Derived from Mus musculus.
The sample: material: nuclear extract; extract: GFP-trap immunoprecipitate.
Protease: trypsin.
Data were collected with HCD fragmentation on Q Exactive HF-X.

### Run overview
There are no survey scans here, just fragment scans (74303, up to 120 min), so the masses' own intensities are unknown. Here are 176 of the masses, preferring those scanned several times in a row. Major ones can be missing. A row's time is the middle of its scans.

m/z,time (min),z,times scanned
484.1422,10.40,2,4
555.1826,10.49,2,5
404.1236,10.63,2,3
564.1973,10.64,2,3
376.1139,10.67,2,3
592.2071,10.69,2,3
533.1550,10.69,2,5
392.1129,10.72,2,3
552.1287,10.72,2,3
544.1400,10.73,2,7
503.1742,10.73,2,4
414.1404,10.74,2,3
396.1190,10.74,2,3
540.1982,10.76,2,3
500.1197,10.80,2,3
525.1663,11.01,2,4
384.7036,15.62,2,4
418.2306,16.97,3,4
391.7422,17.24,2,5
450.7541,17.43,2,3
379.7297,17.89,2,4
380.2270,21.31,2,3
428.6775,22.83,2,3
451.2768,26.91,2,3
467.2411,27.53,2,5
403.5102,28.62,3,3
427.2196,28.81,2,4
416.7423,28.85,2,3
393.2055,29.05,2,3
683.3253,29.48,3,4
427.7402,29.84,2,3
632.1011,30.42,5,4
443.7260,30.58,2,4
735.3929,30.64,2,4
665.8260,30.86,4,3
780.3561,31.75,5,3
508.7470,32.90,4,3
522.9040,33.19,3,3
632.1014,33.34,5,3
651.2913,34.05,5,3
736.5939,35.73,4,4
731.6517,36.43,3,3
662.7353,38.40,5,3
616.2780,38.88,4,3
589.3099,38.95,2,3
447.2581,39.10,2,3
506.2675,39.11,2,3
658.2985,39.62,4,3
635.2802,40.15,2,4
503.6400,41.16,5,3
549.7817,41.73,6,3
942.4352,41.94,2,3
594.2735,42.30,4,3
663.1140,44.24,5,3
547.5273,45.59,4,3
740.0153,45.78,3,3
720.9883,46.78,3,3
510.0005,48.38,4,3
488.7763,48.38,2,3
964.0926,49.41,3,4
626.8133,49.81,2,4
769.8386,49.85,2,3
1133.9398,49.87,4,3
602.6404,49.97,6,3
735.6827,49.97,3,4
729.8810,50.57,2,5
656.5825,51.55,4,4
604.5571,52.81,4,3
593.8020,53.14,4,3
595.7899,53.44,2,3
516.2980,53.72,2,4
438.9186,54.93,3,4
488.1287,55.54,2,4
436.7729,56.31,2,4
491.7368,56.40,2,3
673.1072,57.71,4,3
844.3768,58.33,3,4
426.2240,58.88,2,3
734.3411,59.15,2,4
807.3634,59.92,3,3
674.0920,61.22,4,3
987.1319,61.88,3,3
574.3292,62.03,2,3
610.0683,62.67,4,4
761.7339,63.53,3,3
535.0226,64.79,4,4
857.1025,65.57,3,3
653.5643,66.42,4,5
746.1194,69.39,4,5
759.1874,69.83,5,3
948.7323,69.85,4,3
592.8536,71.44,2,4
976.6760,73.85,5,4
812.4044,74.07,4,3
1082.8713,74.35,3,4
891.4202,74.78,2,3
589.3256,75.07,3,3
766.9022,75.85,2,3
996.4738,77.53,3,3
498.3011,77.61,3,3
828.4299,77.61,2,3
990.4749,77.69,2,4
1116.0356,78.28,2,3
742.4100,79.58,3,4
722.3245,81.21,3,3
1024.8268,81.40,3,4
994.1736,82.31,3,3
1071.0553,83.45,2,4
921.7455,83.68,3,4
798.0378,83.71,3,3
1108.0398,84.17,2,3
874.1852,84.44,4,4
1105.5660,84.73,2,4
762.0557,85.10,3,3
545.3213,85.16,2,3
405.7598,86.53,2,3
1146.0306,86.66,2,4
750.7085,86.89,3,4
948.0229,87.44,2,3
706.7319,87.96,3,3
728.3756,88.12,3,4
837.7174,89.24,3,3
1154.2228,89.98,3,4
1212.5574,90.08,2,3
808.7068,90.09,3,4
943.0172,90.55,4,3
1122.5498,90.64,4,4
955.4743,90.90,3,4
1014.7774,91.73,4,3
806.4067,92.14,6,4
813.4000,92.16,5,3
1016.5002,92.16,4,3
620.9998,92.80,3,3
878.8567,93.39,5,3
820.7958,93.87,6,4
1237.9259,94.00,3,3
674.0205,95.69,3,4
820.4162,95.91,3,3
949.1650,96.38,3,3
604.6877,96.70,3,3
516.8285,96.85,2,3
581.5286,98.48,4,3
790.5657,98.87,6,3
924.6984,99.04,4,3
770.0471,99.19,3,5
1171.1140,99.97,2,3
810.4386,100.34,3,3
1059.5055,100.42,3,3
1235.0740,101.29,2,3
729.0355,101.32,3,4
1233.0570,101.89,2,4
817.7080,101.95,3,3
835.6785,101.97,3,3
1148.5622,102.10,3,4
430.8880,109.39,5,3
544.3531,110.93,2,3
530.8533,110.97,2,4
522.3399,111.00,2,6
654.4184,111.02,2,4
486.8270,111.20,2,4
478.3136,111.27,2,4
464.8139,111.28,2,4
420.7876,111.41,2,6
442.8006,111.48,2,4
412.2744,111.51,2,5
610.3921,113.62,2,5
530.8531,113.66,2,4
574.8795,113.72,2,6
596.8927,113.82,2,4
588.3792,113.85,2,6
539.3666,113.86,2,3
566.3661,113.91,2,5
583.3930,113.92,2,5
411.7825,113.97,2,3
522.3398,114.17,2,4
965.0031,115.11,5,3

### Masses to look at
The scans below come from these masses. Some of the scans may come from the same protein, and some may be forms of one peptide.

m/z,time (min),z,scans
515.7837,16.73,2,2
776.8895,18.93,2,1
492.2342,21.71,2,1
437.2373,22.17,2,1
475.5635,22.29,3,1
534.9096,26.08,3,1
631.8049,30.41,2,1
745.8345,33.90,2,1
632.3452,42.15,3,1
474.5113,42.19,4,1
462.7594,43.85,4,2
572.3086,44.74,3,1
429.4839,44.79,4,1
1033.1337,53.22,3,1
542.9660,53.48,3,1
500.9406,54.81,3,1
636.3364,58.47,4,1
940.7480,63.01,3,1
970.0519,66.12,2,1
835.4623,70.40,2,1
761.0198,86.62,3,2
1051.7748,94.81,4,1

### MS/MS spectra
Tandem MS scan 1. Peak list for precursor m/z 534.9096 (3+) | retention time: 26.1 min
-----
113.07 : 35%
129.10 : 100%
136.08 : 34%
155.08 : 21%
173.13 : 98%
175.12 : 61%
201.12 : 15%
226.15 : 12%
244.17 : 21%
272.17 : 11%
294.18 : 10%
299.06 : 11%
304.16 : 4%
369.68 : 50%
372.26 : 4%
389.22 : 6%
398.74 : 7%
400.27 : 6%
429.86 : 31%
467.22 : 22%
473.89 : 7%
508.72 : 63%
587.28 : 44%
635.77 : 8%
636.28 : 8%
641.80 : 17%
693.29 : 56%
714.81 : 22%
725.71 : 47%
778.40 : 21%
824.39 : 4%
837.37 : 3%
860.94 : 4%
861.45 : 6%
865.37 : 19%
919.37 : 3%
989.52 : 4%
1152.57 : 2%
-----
Explained peaks:
  136.08 immonium Y
  173.13 a2
  175.12 y1
  201.12 b2
  304.16 y2
  369.68 y5(2+)
  429.86 y9(3+)
  467.22 y3
  508.72 y7(2+)
  587.28 b5
  635.77 y9-NH3(2+)
  636.28 y9-NH3(2+) iso1
  693.29 y10-NH3(2+)
  714.81 b11(2+)
  837.37 a7
  865.37 b7
Putative peptide: SIDRDYDRDYER 99%

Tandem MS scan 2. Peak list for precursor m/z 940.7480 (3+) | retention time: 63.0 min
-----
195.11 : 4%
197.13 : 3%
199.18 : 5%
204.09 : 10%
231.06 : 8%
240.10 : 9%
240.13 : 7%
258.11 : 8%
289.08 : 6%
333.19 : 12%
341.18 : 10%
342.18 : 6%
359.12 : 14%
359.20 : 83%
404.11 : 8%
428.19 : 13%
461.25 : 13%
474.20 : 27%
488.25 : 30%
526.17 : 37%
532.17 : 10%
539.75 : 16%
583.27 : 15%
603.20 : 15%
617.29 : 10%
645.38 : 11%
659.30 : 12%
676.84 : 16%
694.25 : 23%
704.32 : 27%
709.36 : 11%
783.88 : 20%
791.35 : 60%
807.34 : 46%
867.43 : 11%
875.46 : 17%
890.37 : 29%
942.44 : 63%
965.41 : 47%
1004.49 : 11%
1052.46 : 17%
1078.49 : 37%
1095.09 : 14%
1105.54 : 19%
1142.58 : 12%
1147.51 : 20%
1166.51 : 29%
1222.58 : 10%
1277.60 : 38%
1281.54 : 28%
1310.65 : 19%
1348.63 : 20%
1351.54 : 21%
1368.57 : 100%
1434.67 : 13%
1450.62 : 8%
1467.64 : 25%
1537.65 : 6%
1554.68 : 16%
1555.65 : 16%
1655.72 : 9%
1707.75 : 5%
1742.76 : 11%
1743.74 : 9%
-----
Explained peaks:
  342.18 y3-NH3
  359.20 y3
  428.19 b4-H3PO4
  474.20 b9-H2O(2+)
  488.25 y4
  526.17 b4
  539.75 b10(2+)
  583.27 b11(2+)
  617.29 y5
  694.25 b6
  704.32 y6
  709.36 b7-H3PO4
  791.35 y7
  807.34 b7
  867.43 b9-H3PO4
  890.37 b8-H2O
  965.41 b9
  1052.46 y9
  1078.49 b10
  1147.51 b11-H2O
  1166.51 y10
  1281.54 y11
  1351.54 y12-NH3
  1368.57 y12
  1434.67 b14-H2O
  1450.62 y13-NH3
  1467.64 y13
  1537.65 y14-NH3
  1554.68 y14
  1655.72 y15
  1742.76 y16
Putative peptide: RS[+79.9663]SDPALTGLSTSVSDNNFSSEEPSR 55% or RSS[+79.9663]DPALTGLSTSVSDNNFSSEEPSR 45%
These differ only in where the modification sits.

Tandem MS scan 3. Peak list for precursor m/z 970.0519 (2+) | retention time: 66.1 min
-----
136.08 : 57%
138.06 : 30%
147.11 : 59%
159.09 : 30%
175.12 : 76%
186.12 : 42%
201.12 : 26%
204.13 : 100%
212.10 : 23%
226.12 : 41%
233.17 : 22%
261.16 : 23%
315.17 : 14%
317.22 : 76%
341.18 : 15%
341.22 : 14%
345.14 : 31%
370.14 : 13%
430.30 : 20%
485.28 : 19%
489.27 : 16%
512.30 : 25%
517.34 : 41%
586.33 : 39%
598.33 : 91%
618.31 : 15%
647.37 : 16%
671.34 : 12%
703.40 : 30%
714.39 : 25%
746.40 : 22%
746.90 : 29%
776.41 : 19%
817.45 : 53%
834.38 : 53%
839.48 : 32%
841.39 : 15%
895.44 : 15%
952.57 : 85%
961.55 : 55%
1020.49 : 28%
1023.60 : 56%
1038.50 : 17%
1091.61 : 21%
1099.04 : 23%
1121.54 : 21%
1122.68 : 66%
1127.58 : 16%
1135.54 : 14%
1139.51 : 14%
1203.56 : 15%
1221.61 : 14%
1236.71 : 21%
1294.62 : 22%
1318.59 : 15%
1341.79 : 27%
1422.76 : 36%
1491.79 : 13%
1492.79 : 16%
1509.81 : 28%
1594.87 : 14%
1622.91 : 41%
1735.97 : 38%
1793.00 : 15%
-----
Explained peaks:
  147.11 y1
  186.12 y2-H2O
  201.12 SL internal
  204.13 y2
  317.22 y3
  430.30 y4
  512.30 b9(2+)
  517.34 y5
  598.33 b5
  647.37 b12(2+)
  703.40 y7
  746.40 b14-H2O(2+)
  746.90 b14-NH3(2+)
  817.45 y8
  839.48 b7
  952.57 b8
  961.55 prec-NH3(2+)
  1023.60 b9
  1122.68 b10
  1236.71 b11
  1341.79 y13
  1422.76 b13
  1491.79 b14-H2O
  1492.79 b14-NH3
  1509.81 b14
  1622.91 b15
  1735.97 b16
  1793.00 b17
Putative peptide: LRVNDQLIAVNGESLLGK 99%

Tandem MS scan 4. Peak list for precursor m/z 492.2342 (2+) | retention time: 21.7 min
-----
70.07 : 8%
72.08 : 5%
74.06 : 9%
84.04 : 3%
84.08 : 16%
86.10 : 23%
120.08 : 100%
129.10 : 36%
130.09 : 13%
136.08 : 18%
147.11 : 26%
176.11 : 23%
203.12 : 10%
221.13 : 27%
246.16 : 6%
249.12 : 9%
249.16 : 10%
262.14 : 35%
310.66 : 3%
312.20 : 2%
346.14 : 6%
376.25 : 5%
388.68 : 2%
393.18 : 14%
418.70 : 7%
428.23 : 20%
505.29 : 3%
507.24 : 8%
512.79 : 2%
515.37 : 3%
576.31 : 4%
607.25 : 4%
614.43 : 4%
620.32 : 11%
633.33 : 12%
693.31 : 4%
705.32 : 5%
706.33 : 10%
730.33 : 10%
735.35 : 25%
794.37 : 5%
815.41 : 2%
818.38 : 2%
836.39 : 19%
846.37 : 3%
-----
Explained peaks:
  72.08 immonium V
  74.06 immonium T
  84.08 immonium K-NH3
  120.08 immonium F
  129.10 y1-H2O
  130.09 y1-NH3
  147.11 y1
  221.13 a2
  249.12 b2
  310.66 y5(2+)
  346.14 b3-H2O
  418.70 y7(2+)
  505.29 y4
  620.32 y5
  735.35 y6
  818.38 y7-H2O
  836.39 y7
Putative peptide: FTDDRVCK 99%

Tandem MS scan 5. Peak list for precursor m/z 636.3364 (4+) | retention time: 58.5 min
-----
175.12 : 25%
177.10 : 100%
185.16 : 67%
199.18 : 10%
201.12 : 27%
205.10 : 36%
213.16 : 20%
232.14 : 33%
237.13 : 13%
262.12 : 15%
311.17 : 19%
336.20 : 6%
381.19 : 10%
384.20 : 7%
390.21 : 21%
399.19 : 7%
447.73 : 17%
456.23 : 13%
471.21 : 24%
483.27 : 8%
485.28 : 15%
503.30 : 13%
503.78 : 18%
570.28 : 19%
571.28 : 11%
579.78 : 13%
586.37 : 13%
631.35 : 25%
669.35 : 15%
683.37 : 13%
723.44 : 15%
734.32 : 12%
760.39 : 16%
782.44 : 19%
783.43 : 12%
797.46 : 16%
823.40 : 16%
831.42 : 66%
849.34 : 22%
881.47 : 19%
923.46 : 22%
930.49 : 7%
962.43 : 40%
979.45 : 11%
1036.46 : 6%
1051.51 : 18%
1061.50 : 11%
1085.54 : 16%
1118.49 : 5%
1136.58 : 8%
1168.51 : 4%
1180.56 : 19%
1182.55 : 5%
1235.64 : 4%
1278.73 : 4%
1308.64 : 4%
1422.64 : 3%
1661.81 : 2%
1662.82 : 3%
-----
Explained peaks:
  175.12 y1
  185.16 a2
  213.16 b2
  336.20 HVV internal
  384.20 FHV internal
  390.21 y3
  471.21 WFH internal
  483.27 FHVV internal
  485.28 y4-H2O
  503.30 y4
  570.28 WFHV internal
  631.35 y5
  683.37 b5
  760.39 y6
  782.44 b6
  831.42 y14(2+)
  923.46 y7
  930.49 y16(2+)
  1051.51 y8
  1180.56 y9
  1308.64 y10
  1661.81 y14
  1662.82 y14 iso1
Putative peptide: VIWFHVVPAANKEQYEQLSQR 99%

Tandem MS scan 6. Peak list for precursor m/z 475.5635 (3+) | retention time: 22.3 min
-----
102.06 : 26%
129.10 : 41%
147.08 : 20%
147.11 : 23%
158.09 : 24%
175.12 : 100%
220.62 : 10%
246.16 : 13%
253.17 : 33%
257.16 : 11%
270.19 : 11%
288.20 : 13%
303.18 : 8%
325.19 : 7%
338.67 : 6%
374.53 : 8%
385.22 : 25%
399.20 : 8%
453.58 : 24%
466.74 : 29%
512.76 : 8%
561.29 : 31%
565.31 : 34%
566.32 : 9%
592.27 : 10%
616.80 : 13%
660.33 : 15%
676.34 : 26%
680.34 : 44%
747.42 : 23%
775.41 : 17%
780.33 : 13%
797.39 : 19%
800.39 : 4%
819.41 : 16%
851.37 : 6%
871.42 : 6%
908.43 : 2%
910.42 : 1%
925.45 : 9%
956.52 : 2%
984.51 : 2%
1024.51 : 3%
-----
Explained peaks:
  102.06 immonium E
  147.08 a2
  158.09 y1-NH3
  175.12 y1
  270.19 y2-H2O
  288.20 y2
  325.19 PVQ internal
  374.53 y9(3+)
  385.22 y3-NH3
  399.20 y6(2+)
  512.76 y8(2+)
  561.29 y9(2+)
  616.80 y10-H2O(2+)
  660.33 y5
  797.39 y6
  908.43 y7-NH3
  925.45 y7
  1024.51 y8
Putative peptide: SSEPVQHEENIR 99%
Probably co-isolated: TRAEAEAAAIHGAR, charge 3, m/z 475.25; its peaks: y2 246.16, y3 303.18, b8 800.39, b9 871.42, b10 984.51

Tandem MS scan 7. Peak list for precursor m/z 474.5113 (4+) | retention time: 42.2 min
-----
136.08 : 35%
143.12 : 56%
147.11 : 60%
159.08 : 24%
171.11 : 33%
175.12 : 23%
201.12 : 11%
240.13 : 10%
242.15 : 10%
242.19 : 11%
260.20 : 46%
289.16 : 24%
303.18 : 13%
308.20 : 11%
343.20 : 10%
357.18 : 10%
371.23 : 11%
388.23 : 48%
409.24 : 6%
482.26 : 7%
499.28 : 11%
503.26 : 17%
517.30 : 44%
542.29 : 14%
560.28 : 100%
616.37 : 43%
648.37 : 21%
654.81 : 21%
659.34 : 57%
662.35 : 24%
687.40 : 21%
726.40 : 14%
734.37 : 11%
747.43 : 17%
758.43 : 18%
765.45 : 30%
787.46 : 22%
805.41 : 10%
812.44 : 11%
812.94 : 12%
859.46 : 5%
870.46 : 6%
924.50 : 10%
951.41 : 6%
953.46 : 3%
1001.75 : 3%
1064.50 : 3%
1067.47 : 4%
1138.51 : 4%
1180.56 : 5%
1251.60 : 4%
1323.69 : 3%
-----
Explained peaks:
  147.11 y1
  159.08 b2
  242.15 GLA internal
  260.20 y2
  343.20 b4
  662.35 y12(2+)
  726.40 y13(2+)
  787.46 y7
  812.44 y15(2+)
  812.94 y15(2+) iso1
  924.50 y8
  1323.69 y12
Putative peptide: TGLATKDGNLHEGDIILK 99%
Probably co-isolated: LKEYEAAVEQLK, charge 3, m/z 474.26; its peaks: b2 242.19, b3 371.23, y4 517.30, y5 616.37, y6 687.40, b6 734.37, b7 805.41

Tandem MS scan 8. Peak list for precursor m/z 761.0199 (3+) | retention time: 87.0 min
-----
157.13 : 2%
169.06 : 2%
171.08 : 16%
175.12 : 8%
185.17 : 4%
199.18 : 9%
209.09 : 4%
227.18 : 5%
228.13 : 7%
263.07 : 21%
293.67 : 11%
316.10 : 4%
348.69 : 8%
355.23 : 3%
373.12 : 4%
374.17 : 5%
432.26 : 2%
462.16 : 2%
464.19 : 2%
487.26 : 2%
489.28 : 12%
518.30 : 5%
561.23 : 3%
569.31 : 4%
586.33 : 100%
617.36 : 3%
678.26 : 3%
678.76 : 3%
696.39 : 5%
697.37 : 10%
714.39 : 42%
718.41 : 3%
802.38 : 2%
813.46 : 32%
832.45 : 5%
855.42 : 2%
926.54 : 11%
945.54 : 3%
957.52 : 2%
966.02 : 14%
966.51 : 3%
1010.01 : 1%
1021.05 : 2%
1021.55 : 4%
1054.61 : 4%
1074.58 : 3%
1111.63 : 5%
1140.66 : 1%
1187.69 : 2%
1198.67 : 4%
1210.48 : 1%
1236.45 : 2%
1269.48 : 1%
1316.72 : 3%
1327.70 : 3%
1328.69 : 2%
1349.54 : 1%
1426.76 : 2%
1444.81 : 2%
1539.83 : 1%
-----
Explained peaks: no assignments
Putative peptide: unassigned

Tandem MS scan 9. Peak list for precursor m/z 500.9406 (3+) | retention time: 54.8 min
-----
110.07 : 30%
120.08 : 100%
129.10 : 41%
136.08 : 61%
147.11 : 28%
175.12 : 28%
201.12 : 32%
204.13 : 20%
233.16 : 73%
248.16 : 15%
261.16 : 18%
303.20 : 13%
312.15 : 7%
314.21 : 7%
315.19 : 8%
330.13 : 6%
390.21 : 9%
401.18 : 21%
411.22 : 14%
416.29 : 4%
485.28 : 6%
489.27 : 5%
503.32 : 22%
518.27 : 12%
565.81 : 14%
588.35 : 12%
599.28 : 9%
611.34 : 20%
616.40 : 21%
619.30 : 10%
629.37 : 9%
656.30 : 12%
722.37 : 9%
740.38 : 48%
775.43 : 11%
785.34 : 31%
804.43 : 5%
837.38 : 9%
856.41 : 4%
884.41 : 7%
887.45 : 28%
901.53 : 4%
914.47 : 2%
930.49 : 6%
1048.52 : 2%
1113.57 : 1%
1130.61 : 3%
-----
Explained peaks: no assignments
Putative peptide: not identified
Some peaks fit a peptide that may have been co-isolated: RDEPTGEVLSLVGK, charge 3, m/z 500.61; its peaks: y1 147.11, y2 204.13, y3 303.20, b3 401.18, y4 416.29, y5 503.32, b5 599.28, y6 616.40, b6 656.30, b7 785.34, b8 884.41, y9 901.53

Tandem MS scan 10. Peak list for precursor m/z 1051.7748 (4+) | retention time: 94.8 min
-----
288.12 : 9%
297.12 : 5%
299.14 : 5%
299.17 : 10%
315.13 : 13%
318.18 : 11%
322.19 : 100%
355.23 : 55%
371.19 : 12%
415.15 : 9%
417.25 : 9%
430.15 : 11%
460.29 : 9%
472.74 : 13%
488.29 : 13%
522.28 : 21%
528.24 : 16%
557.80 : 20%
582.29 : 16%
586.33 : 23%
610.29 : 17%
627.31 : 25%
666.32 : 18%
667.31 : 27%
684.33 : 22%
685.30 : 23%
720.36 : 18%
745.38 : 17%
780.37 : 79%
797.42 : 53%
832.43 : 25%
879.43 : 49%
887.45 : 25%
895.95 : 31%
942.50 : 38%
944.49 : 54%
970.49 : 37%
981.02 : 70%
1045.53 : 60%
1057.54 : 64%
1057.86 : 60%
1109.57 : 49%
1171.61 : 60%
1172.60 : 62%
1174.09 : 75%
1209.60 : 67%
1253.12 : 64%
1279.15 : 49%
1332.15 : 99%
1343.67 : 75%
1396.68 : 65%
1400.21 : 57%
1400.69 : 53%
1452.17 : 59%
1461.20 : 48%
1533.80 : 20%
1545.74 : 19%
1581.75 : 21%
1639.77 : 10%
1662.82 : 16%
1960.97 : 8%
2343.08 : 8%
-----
Explained peaks:
  288.12 EGT internal
  297.12 QEG-H2O internal
  299.17 b4
  315.13 QEG internal
  318.18 GIF internal
  322.19 y2
  355.23 QIL internal
  371.19 IQE internal
  417.25 VGIF internal
  528.24 b6
  610.29 b7-NH3
  627.31 b7
  666.32 y5
  667.31 b8-NH3
  684.33 b8
  780.37 y6
  797.42 b9
  879.43 y7
  887.45 y15-NH3(2+)
  895.95 y15(2+)
  944.49 b10
  981.02 y17(2+)
  1045.53 y18(2+)
  1109.57 y19(2+)
  1171.61 b13
  1174.09 y20(2+)
  1209.60 y21(2+)
  1253.12 y22(2+)
  1332.15 y24(2+)
  1396.68 y25(2+)
  1452.17 y26-NH3(2+)
  1533.80 y13
  1545.74 y28(2+)
  1662.82 y14
Putative peptide: LAGGNDVGIFVAGIQEGTSAEQEGLQEGDQILKVNTQDFR 99%

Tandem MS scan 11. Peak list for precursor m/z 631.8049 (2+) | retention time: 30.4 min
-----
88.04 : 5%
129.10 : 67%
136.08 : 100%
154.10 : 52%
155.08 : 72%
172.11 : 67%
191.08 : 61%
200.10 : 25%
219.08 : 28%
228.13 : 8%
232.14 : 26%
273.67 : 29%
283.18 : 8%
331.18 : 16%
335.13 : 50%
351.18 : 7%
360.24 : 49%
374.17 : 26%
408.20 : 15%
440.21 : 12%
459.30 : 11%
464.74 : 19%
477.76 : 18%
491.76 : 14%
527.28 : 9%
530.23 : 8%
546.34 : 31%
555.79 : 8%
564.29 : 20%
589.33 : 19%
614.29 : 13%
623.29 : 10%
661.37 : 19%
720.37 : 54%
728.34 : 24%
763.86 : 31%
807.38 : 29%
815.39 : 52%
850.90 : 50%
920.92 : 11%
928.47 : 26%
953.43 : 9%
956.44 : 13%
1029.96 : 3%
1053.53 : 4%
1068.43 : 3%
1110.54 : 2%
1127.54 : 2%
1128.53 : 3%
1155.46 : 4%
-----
Explained peaks:
  136.08 immonium Y
  228.13 LGG internal
  335.13 b3
  351.18 y6(2+)
  408.20 y8(2+)
  464.74 y9(2+)
  564.29 y5
  623.29 prec-NH3(2+)
  815.39 y8
  928.47 y9
Putative peptide: NGYLGGHGFNAR 90%

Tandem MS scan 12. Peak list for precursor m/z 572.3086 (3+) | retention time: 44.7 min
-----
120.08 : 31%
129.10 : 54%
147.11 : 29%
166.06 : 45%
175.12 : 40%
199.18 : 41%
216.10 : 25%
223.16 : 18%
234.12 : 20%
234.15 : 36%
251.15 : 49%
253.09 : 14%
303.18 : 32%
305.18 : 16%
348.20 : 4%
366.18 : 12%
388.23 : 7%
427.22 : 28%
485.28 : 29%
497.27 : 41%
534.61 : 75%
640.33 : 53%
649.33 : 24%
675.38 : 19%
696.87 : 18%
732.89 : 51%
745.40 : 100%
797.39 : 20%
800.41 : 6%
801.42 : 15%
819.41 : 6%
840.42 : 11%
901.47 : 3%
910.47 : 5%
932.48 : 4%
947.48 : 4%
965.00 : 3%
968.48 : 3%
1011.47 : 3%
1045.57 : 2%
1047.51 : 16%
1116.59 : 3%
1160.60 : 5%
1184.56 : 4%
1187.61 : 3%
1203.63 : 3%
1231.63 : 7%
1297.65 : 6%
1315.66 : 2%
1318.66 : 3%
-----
Explained peaks:
  129.10 y1-H2O
  147.11 y1
  223.16 a2
  234.15 y2
  251.15 b2
  305.18 y3
  366.18 b3
  534.61 y14(3+)
  640.33 b11-H2O(2+)
  649.33 b11(2+)
  675.38 y12(2+)
  696.87 b12-H2O(2+)
  732.89 y13(2+)
  801.42 y14(2+)
  1297.65 b11
Putative peptide: IHDLALRADYEIASK 99%

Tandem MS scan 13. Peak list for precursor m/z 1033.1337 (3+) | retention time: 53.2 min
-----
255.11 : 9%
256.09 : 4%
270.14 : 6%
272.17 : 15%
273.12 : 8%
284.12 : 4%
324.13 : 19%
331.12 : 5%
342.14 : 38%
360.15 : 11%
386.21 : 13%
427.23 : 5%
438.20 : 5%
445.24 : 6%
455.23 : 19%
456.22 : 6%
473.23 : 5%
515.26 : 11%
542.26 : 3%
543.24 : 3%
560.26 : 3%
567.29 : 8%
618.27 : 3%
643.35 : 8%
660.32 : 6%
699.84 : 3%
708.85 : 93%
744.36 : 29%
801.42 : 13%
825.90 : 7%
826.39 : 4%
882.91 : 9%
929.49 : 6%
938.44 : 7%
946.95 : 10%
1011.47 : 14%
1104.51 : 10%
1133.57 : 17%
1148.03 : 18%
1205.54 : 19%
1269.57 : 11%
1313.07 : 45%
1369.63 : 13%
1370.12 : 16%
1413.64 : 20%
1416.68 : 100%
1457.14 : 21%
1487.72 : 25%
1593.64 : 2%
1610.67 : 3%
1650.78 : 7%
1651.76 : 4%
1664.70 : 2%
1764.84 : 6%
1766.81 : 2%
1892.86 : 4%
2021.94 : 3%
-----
Explained peaks:
  255.11 b3-H2O
  256.09 b3-NH3
  272.17 y2
  273.12 b3
  284.12 PGE internal
  331.12 SQD internal
  342.14 b4-H2O
  360.15 b4
  386.21 y3
  445.24 a5
  455.23 b5-H2O
  473.23 b5
  515.26 y4
  542.26 b6-H2O
  543.24 b6-NH3
  560.26 b6
  567.29 y10(2+)
  643.35 y5
  660.32 y12(2+)
  699.84 y13-H2O(2+)
  708.85 y13(2+)
  744.36 y14(2+)
  801.42 y7
  825.90 y15(2+)
  882.91 y16(2+)
  929.49 y8
  938.44 y17-NH3(2+)
  946.95 y17(2+)
  1011.47 y18(2+)
  1104.51 y19(2+)
  1133.57 y10
  1148.03 y20(2+)
  1205.54 y21(2+)
  1269.57 y22(2+)
  1313.07 y23(2+)
  1369.63 y24(2+)
  1416.68 y13
  1487.72 y14
  1593.64 b14-NH3
  1610.67 b14
  1650.78 y15
  1664.70 b15-NH3
  1764.84 y16
  2021.94 y18
Putative peptide: NASSISQDSWEQNYAPGEGFQSAKENPR 99%

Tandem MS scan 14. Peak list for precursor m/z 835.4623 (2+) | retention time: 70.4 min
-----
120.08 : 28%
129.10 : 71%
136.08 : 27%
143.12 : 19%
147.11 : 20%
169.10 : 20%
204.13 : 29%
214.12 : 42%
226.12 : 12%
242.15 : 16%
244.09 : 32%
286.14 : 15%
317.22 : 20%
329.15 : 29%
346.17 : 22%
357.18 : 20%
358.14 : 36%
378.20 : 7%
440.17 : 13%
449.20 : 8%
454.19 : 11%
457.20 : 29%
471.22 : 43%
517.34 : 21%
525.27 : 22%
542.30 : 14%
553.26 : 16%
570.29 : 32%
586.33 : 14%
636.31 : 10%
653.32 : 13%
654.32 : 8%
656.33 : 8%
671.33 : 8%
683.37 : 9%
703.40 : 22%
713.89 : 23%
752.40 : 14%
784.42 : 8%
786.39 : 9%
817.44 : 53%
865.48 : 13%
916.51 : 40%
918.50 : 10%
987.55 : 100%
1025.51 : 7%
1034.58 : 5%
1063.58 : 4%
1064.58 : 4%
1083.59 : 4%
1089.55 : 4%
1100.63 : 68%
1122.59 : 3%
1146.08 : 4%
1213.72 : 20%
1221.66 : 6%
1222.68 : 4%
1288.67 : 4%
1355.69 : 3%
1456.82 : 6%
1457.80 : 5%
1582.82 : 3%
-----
Against scan 3, the neutral mass is about 269.18 Da lighter. Recurring here: scan 3's y1, y2, y3, y5, y7 and y8. Shifted by that mass: that scan's b5 to 329.15 (b3 here), b7 to 570.29 (b5 here).
Explained peaks:
  129.10 y1-H2O
  147.11 y1
  204.13 y2
  214.12 b2
  242.15 QL internal
  244.09 DQ internal
  317.22 y3
  329.15 b3
  357.18 DQL internal
  358.14 NDQ internal
  440.17 b4-NH3
  457.20 b4
  471.22 NDQL internal
  517.34 y5
  553.26 b5-NH3
  570.29 b5
  683.37 b6
  703.40 y7
  817.44 y8
  916.51 y9
  987.55 y10
  1100.63 y11
  1213.72 y12
Putative peptide: VNDQLIAVNGESLLGK 99%

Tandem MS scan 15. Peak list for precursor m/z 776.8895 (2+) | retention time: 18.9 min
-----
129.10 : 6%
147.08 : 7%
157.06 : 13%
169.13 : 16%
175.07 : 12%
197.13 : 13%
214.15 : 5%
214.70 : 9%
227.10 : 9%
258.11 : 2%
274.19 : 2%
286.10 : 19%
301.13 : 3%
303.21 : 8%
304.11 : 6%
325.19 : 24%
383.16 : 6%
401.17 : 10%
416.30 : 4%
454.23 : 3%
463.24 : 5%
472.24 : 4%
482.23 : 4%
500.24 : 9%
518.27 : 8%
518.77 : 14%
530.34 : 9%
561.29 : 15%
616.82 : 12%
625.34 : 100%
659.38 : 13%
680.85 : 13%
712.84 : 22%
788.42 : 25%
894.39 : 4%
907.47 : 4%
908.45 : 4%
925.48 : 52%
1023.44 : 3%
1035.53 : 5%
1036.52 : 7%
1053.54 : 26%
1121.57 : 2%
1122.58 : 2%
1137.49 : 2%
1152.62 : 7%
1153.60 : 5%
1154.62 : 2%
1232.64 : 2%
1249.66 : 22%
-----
Compared with scan 6, the neutral mass is about 128.10 Da heavier. Shifted by that mass, divided by the ion's charge: scan 6's y1 to 303.21 (y2 here), y2 to 416.30 (y3 here), y5 to 788.42 (y6 here), y6 to 925.48 (y7 here), y6(2+) to 463.24 (y7(2+) here).
Explained peaks:
  129.10 y1-H2O
  147.08 a2
  157.06 b2-H2O
  169.13 PV-CO internal
  175.07 b2
  197.13 PV internal
  227.10 EP internal
  286.10 b3-H2O
  303.21 y2
  304.11 b3
  325.19 PVQ internal
  383.16 b4-H2O
  401.17 b4
  416.30 y3
  454.23 EPVQ internal
  463.24 y7(2+)
  472.24 a5
  482.23 b5-H2O
  500.24 b5
  518.27 y8-H2O(2+)
  518.77 y8-NH3(2+)
  530.34 y4
  616.82 y10-NH3(2+)
  625.34 y10(2+)
  659.38 y5
  680.85 y11-H2O(2+)
  788.42 y6
  894.39 b8
  907.47 y7-H2O
  908.45 y7-NH3
  925.48 y7
  1023.44 b9
  1035.53 y8-H2O
  1036.52 y8-NH3
  1053.54 y8
  1137.49 b10
  1152.62 y9
  1232.64 y10-NH3
  1249.66 y10
Putative peptide: SSEPVQHEENIRK 99%

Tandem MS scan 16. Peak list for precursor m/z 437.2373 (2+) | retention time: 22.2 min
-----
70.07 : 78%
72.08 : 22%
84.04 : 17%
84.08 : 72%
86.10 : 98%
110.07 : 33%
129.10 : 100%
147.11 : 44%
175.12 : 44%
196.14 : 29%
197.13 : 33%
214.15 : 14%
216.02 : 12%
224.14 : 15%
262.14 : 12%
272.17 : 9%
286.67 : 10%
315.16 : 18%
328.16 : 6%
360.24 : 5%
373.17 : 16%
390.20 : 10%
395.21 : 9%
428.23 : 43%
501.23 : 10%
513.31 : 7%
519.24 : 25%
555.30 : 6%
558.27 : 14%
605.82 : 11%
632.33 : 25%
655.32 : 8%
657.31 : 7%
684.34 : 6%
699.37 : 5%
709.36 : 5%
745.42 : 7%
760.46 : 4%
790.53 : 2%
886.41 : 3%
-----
Explained peaks:
  84.04 immonium E-H2O
  84.08 immonium K-NH3
  86.10 immonium L/I
  129.10 y1-H2O
  147.11 y1
  214.15 a2
  224.14 b2-H2O
  262.14 y2
  373.17 y3-NH3
  390.20 y3
  428.23 prec-H2O(2+)
  501.23 y4-H2O
  519.24 y4
  632.33 y5
  709.36 b6-H2O
  745.42 y6
Putative peptide: QIIEQDK 99%

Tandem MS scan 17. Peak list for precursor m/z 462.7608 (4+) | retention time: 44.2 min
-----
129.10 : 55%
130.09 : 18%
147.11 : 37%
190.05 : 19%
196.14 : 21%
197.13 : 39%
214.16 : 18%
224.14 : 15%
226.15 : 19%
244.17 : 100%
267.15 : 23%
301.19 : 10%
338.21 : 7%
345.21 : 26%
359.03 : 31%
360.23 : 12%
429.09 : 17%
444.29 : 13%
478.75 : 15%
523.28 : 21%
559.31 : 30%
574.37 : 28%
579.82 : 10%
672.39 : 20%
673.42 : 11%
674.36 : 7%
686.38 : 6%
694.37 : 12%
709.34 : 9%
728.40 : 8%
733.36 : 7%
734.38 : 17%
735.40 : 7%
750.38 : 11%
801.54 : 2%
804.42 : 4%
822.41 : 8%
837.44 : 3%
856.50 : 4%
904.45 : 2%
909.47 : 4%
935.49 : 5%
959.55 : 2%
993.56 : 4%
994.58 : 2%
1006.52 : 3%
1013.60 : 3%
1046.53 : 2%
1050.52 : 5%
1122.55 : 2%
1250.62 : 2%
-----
Explained peaks:
  129.10 y1-H2O
  130.09 y1-NH3
  147.11 y1
  214.16 a2
  224.14 b2-H2O
  226.15 y2-H2O
  244.17 y2
  338.21 b3-NH3
  345.21 y3
  444.29 y4
  523.28 b9-H2O(2+)
  559.31 y5
  579.82 b10-H2O(2+)
  672.39 y6
  694.37 b12-NH3(2+)
  837.44 b7-H2O
  1046.53 b9-NH3
Putative peptide: QIIEQDKHALLDVTPK 99%

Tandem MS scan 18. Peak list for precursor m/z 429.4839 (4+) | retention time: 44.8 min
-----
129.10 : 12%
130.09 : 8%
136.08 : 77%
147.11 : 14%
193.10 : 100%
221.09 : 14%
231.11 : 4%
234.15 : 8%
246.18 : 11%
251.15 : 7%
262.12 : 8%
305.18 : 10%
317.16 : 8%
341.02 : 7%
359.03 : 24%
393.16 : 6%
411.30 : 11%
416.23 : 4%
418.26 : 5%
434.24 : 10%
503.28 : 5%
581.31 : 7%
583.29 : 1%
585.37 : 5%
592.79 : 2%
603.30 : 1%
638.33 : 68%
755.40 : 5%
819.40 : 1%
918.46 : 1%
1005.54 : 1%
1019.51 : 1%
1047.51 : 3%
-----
The same neutral mass as scan 12, at another charge and at about the same time. Recurring here: that scan's b2, y1, y2 and y3.
Explained peaks:
  129.10 y1-H2O
  130.09 y1-NH3
  136.08 immonium Y
  147.11 y1
  234.15 y2
  251.15 b2
  305.18 y3
  418.26 y4
  503.28 b9(2+)
  1005.54 b9
Putative peptide: IHDLALRADYEIASK 90%

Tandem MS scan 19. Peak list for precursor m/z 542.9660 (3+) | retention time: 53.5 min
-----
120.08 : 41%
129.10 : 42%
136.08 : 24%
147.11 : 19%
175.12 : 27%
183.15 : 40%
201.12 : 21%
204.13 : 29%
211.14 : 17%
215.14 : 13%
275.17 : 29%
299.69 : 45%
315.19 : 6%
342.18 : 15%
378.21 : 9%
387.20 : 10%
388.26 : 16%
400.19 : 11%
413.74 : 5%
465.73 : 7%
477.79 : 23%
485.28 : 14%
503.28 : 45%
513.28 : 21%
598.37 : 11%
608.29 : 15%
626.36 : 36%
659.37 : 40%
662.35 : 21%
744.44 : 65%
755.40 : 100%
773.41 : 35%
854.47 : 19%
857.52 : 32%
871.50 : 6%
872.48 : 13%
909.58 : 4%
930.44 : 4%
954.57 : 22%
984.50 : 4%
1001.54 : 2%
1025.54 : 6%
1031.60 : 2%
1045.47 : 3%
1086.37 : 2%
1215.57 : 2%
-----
Explained peaks:
  129.10 y1-H2O
  147.11 y1
  204.13 y2
  275.17 y3
  378.21 b7(2+)
  388.26 y4
  400.19 b4
  485.28 a5
  503.28 y5
  513.28 b5
  598.37 a6
  626.36 b6
  659.37 y7
  755.40 b7
  773.41 y8
  854.47 b8
  872.48 y9
  984.50 y10-NH3
  1025.54 b10
Putative peptide: AGDRLIEVNGVDLAGK 99%
Probably co-isolated: MPISLQQIR, charge 2, m/z 543.31; its peaks: y1 175.12, b3 342.18, y6 744.44, y7 857.52, y8 954.57

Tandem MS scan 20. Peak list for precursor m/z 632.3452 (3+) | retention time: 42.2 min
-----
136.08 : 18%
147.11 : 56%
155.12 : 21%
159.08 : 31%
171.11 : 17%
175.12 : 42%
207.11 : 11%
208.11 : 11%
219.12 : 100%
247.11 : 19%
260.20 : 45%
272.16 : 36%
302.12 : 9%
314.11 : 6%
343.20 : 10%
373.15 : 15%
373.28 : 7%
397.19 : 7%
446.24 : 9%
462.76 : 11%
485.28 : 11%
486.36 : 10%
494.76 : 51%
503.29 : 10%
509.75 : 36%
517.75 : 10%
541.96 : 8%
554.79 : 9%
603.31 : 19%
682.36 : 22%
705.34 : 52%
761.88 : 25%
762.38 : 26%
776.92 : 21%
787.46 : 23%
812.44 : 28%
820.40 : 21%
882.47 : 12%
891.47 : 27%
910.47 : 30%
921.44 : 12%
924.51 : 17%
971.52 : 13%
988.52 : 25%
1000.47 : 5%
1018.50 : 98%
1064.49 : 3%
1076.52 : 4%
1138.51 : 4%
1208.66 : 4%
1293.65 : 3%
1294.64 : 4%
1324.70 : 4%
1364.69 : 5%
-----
The same neutral mass as scan 7, at another charge and at about the same time. The peaks in common include that scan's b2, b4, y1, y2, y7, y8 and y15(2+).
Explained peaks:
  147.11 y1
  159.08 b2
  260.20 y2
  272.16 b3
  343.20 b4
  373.28 y3
  462.76 y8(2+)
  486.36 y4
  541.96 y15(3+)
  554.79 b11(2+)
  705.34 b14(2+)
  761.88 b15(2+)
  762.38 b15(2+) iso1
  776.92 y14(2+)
  787.46 y7
  812.44 y15(2+)
  924.51 y8
  971.52 b10
  1208.66 y11
  1294.64 b13
Putative peptide: TGLATKDGNLHEGDIILK 99%
Probably co-isolated: LRGPSGGGVEPPLSQYQR, charge 3, m/z 633.33; its peaks: y1 175.12, b8 682.36, y7 891.47, b10 910.47, y8 988.52

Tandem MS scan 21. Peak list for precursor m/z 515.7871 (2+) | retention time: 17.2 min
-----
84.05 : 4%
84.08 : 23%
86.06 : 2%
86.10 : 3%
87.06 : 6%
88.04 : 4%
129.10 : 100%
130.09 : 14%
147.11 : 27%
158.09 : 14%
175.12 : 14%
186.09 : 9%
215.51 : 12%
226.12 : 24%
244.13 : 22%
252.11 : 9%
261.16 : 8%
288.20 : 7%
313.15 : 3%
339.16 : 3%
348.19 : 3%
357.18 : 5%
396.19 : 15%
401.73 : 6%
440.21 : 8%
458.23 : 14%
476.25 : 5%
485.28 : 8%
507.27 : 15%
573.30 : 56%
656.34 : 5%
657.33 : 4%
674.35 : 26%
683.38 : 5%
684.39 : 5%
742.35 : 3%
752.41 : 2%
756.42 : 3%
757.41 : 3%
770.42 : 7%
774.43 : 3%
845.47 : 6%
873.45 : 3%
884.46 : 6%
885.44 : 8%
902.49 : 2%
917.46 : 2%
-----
Explained peaks:
  84.05 immonium Q-NH3
  84.08 immonium K-NH3
  86.10 immonium L/I
  87.06 immonium N
  129.10 y1-H2O
  130.09 y1-NH3
  147.11 y1
  244.13 y2-NH3
  261.16 y2
  348.19 y3
  485.28 b4
  507.27 prec-NH3(2+)
  683.38 b6
  752.41 b7-H2O
  770.42 b7
  884.46 b8
Putative peptide: QRLSPTSNK 99%

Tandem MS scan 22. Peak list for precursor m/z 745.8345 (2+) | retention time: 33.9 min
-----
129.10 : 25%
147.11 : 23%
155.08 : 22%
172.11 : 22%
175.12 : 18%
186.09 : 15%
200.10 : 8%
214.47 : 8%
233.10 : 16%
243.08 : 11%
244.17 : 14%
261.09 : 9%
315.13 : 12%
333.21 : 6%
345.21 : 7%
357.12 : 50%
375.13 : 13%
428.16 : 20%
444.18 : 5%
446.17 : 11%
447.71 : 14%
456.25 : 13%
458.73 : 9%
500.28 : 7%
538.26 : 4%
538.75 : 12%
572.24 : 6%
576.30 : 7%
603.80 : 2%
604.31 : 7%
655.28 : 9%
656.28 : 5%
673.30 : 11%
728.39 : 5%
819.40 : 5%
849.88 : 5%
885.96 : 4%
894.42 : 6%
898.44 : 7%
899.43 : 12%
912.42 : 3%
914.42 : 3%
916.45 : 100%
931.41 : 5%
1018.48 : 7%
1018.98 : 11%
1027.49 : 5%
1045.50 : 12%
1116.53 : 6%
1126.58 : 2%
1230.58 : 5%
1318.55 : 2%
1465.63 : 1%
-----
Explained peaks:
  129.10 y1-H2O
  147.11 y1
  186.09 NA internal
  233.10 a2
  243.08 b2-H2O
  244.17 y2
  261.09 b2
  315.13 NAE internal
  345.21 y3
  357.12 b3-H2O
  375.13 b3
  428.16 b4-H2O
  446.17 b4
  456.25 y4-NH3
  458.73 y8(2+)
  604.31 y5
  673.30 PSQMQT internal
  819.40 y7
  898.44 y8-H2O
  899.43 y8-NH3
  916.45 y8
  1027.49 y9-H2O
  1045.50 y9
  1116.53 y10
  1230.58 y11
Putative peptide: EMNAEPSQMQTPK 99%

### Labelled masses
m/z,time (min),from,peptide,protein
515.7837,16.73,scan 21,QRLSPTSNK,Tjp2
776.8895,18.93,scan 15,SSEPVQHEENIRK,Tjp2
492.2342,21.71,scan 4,FTDDRVCK,Luc7l
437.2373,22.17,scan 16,QIIEQDK,Tjp2
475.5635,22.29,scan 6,SSEPVQHEENIR,Tjp2
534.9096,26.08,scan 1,SIDRDYDRDYER,Tjp2
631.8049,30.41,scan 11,NGYLGGHGFNAR,Pard3
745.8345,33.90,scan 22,EMNAEPSQMQTPK,Pard3
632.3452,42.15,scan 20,TGLATKDGNLHEGDIILK,Tjp2
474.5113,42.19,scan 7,TGLATKDGNLHEGDIILK,Tjp2
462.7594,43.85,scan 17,QIIEQDKHALLDVTPK,Tjp2
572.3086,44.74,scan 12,IHDLALRADYEIASK,Luc7l
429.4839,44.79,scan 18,IHDLALRADYEIASK,Luc7l
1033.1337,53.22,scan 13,NASSISQDSWEQNYAPGEGFQSAKENPR,Pard3
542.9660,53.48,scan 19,AGDRLIEVNGVDLAGK,Pard3
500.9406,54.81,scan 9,not assigned,-
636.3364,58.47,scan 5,VIWFHVVPAANKEQYEQLSQR,Pard3
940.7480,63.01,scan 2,RS[+79.9663]SDPALTGLSTSVSDNNFSSEEPSR (site uncertain),Pard3
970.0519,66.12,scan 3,LRVNDQLIAVNGESLLGK,Pard3
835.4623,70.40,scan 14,VNDQLIAVNGESLLGK,Pard3
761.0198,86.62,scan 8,not assigned,-
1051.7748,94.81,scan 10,LAGGNDVGIFVAGIQEGTSAEQEGLQEGDQILKVNTQDFR,Tjp2

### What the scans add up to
- Scans 1, 6, 7, 10, 15, 16, 17, 20 and 21: 8 peptides of Tight junction protein 2 (Tjp2, Q9Z0U1). These scans cover residues 213-224, 315-332, 505-544, 763-778, 808-816 and 934-946 of its 1167 residues.
- Scans 2, 3, 5, 11, 13, 14, 19 and 22: 8 peptides of Partitioning defective 3 homolog (Pard3, Q99NH2). These scans cover residues 142-167, 352-372, 507-522, 555-567, 636-653, 1225-1252 and 1261-1272 of its 1333 residues.
- Scans 4, 12 and 18: 2 peptides of Putative RNA-binding protein Luc7-like 1 (Luc7l, Q9CYI4). These scans cover residues 30-37 and 62-76 of its 371 residues.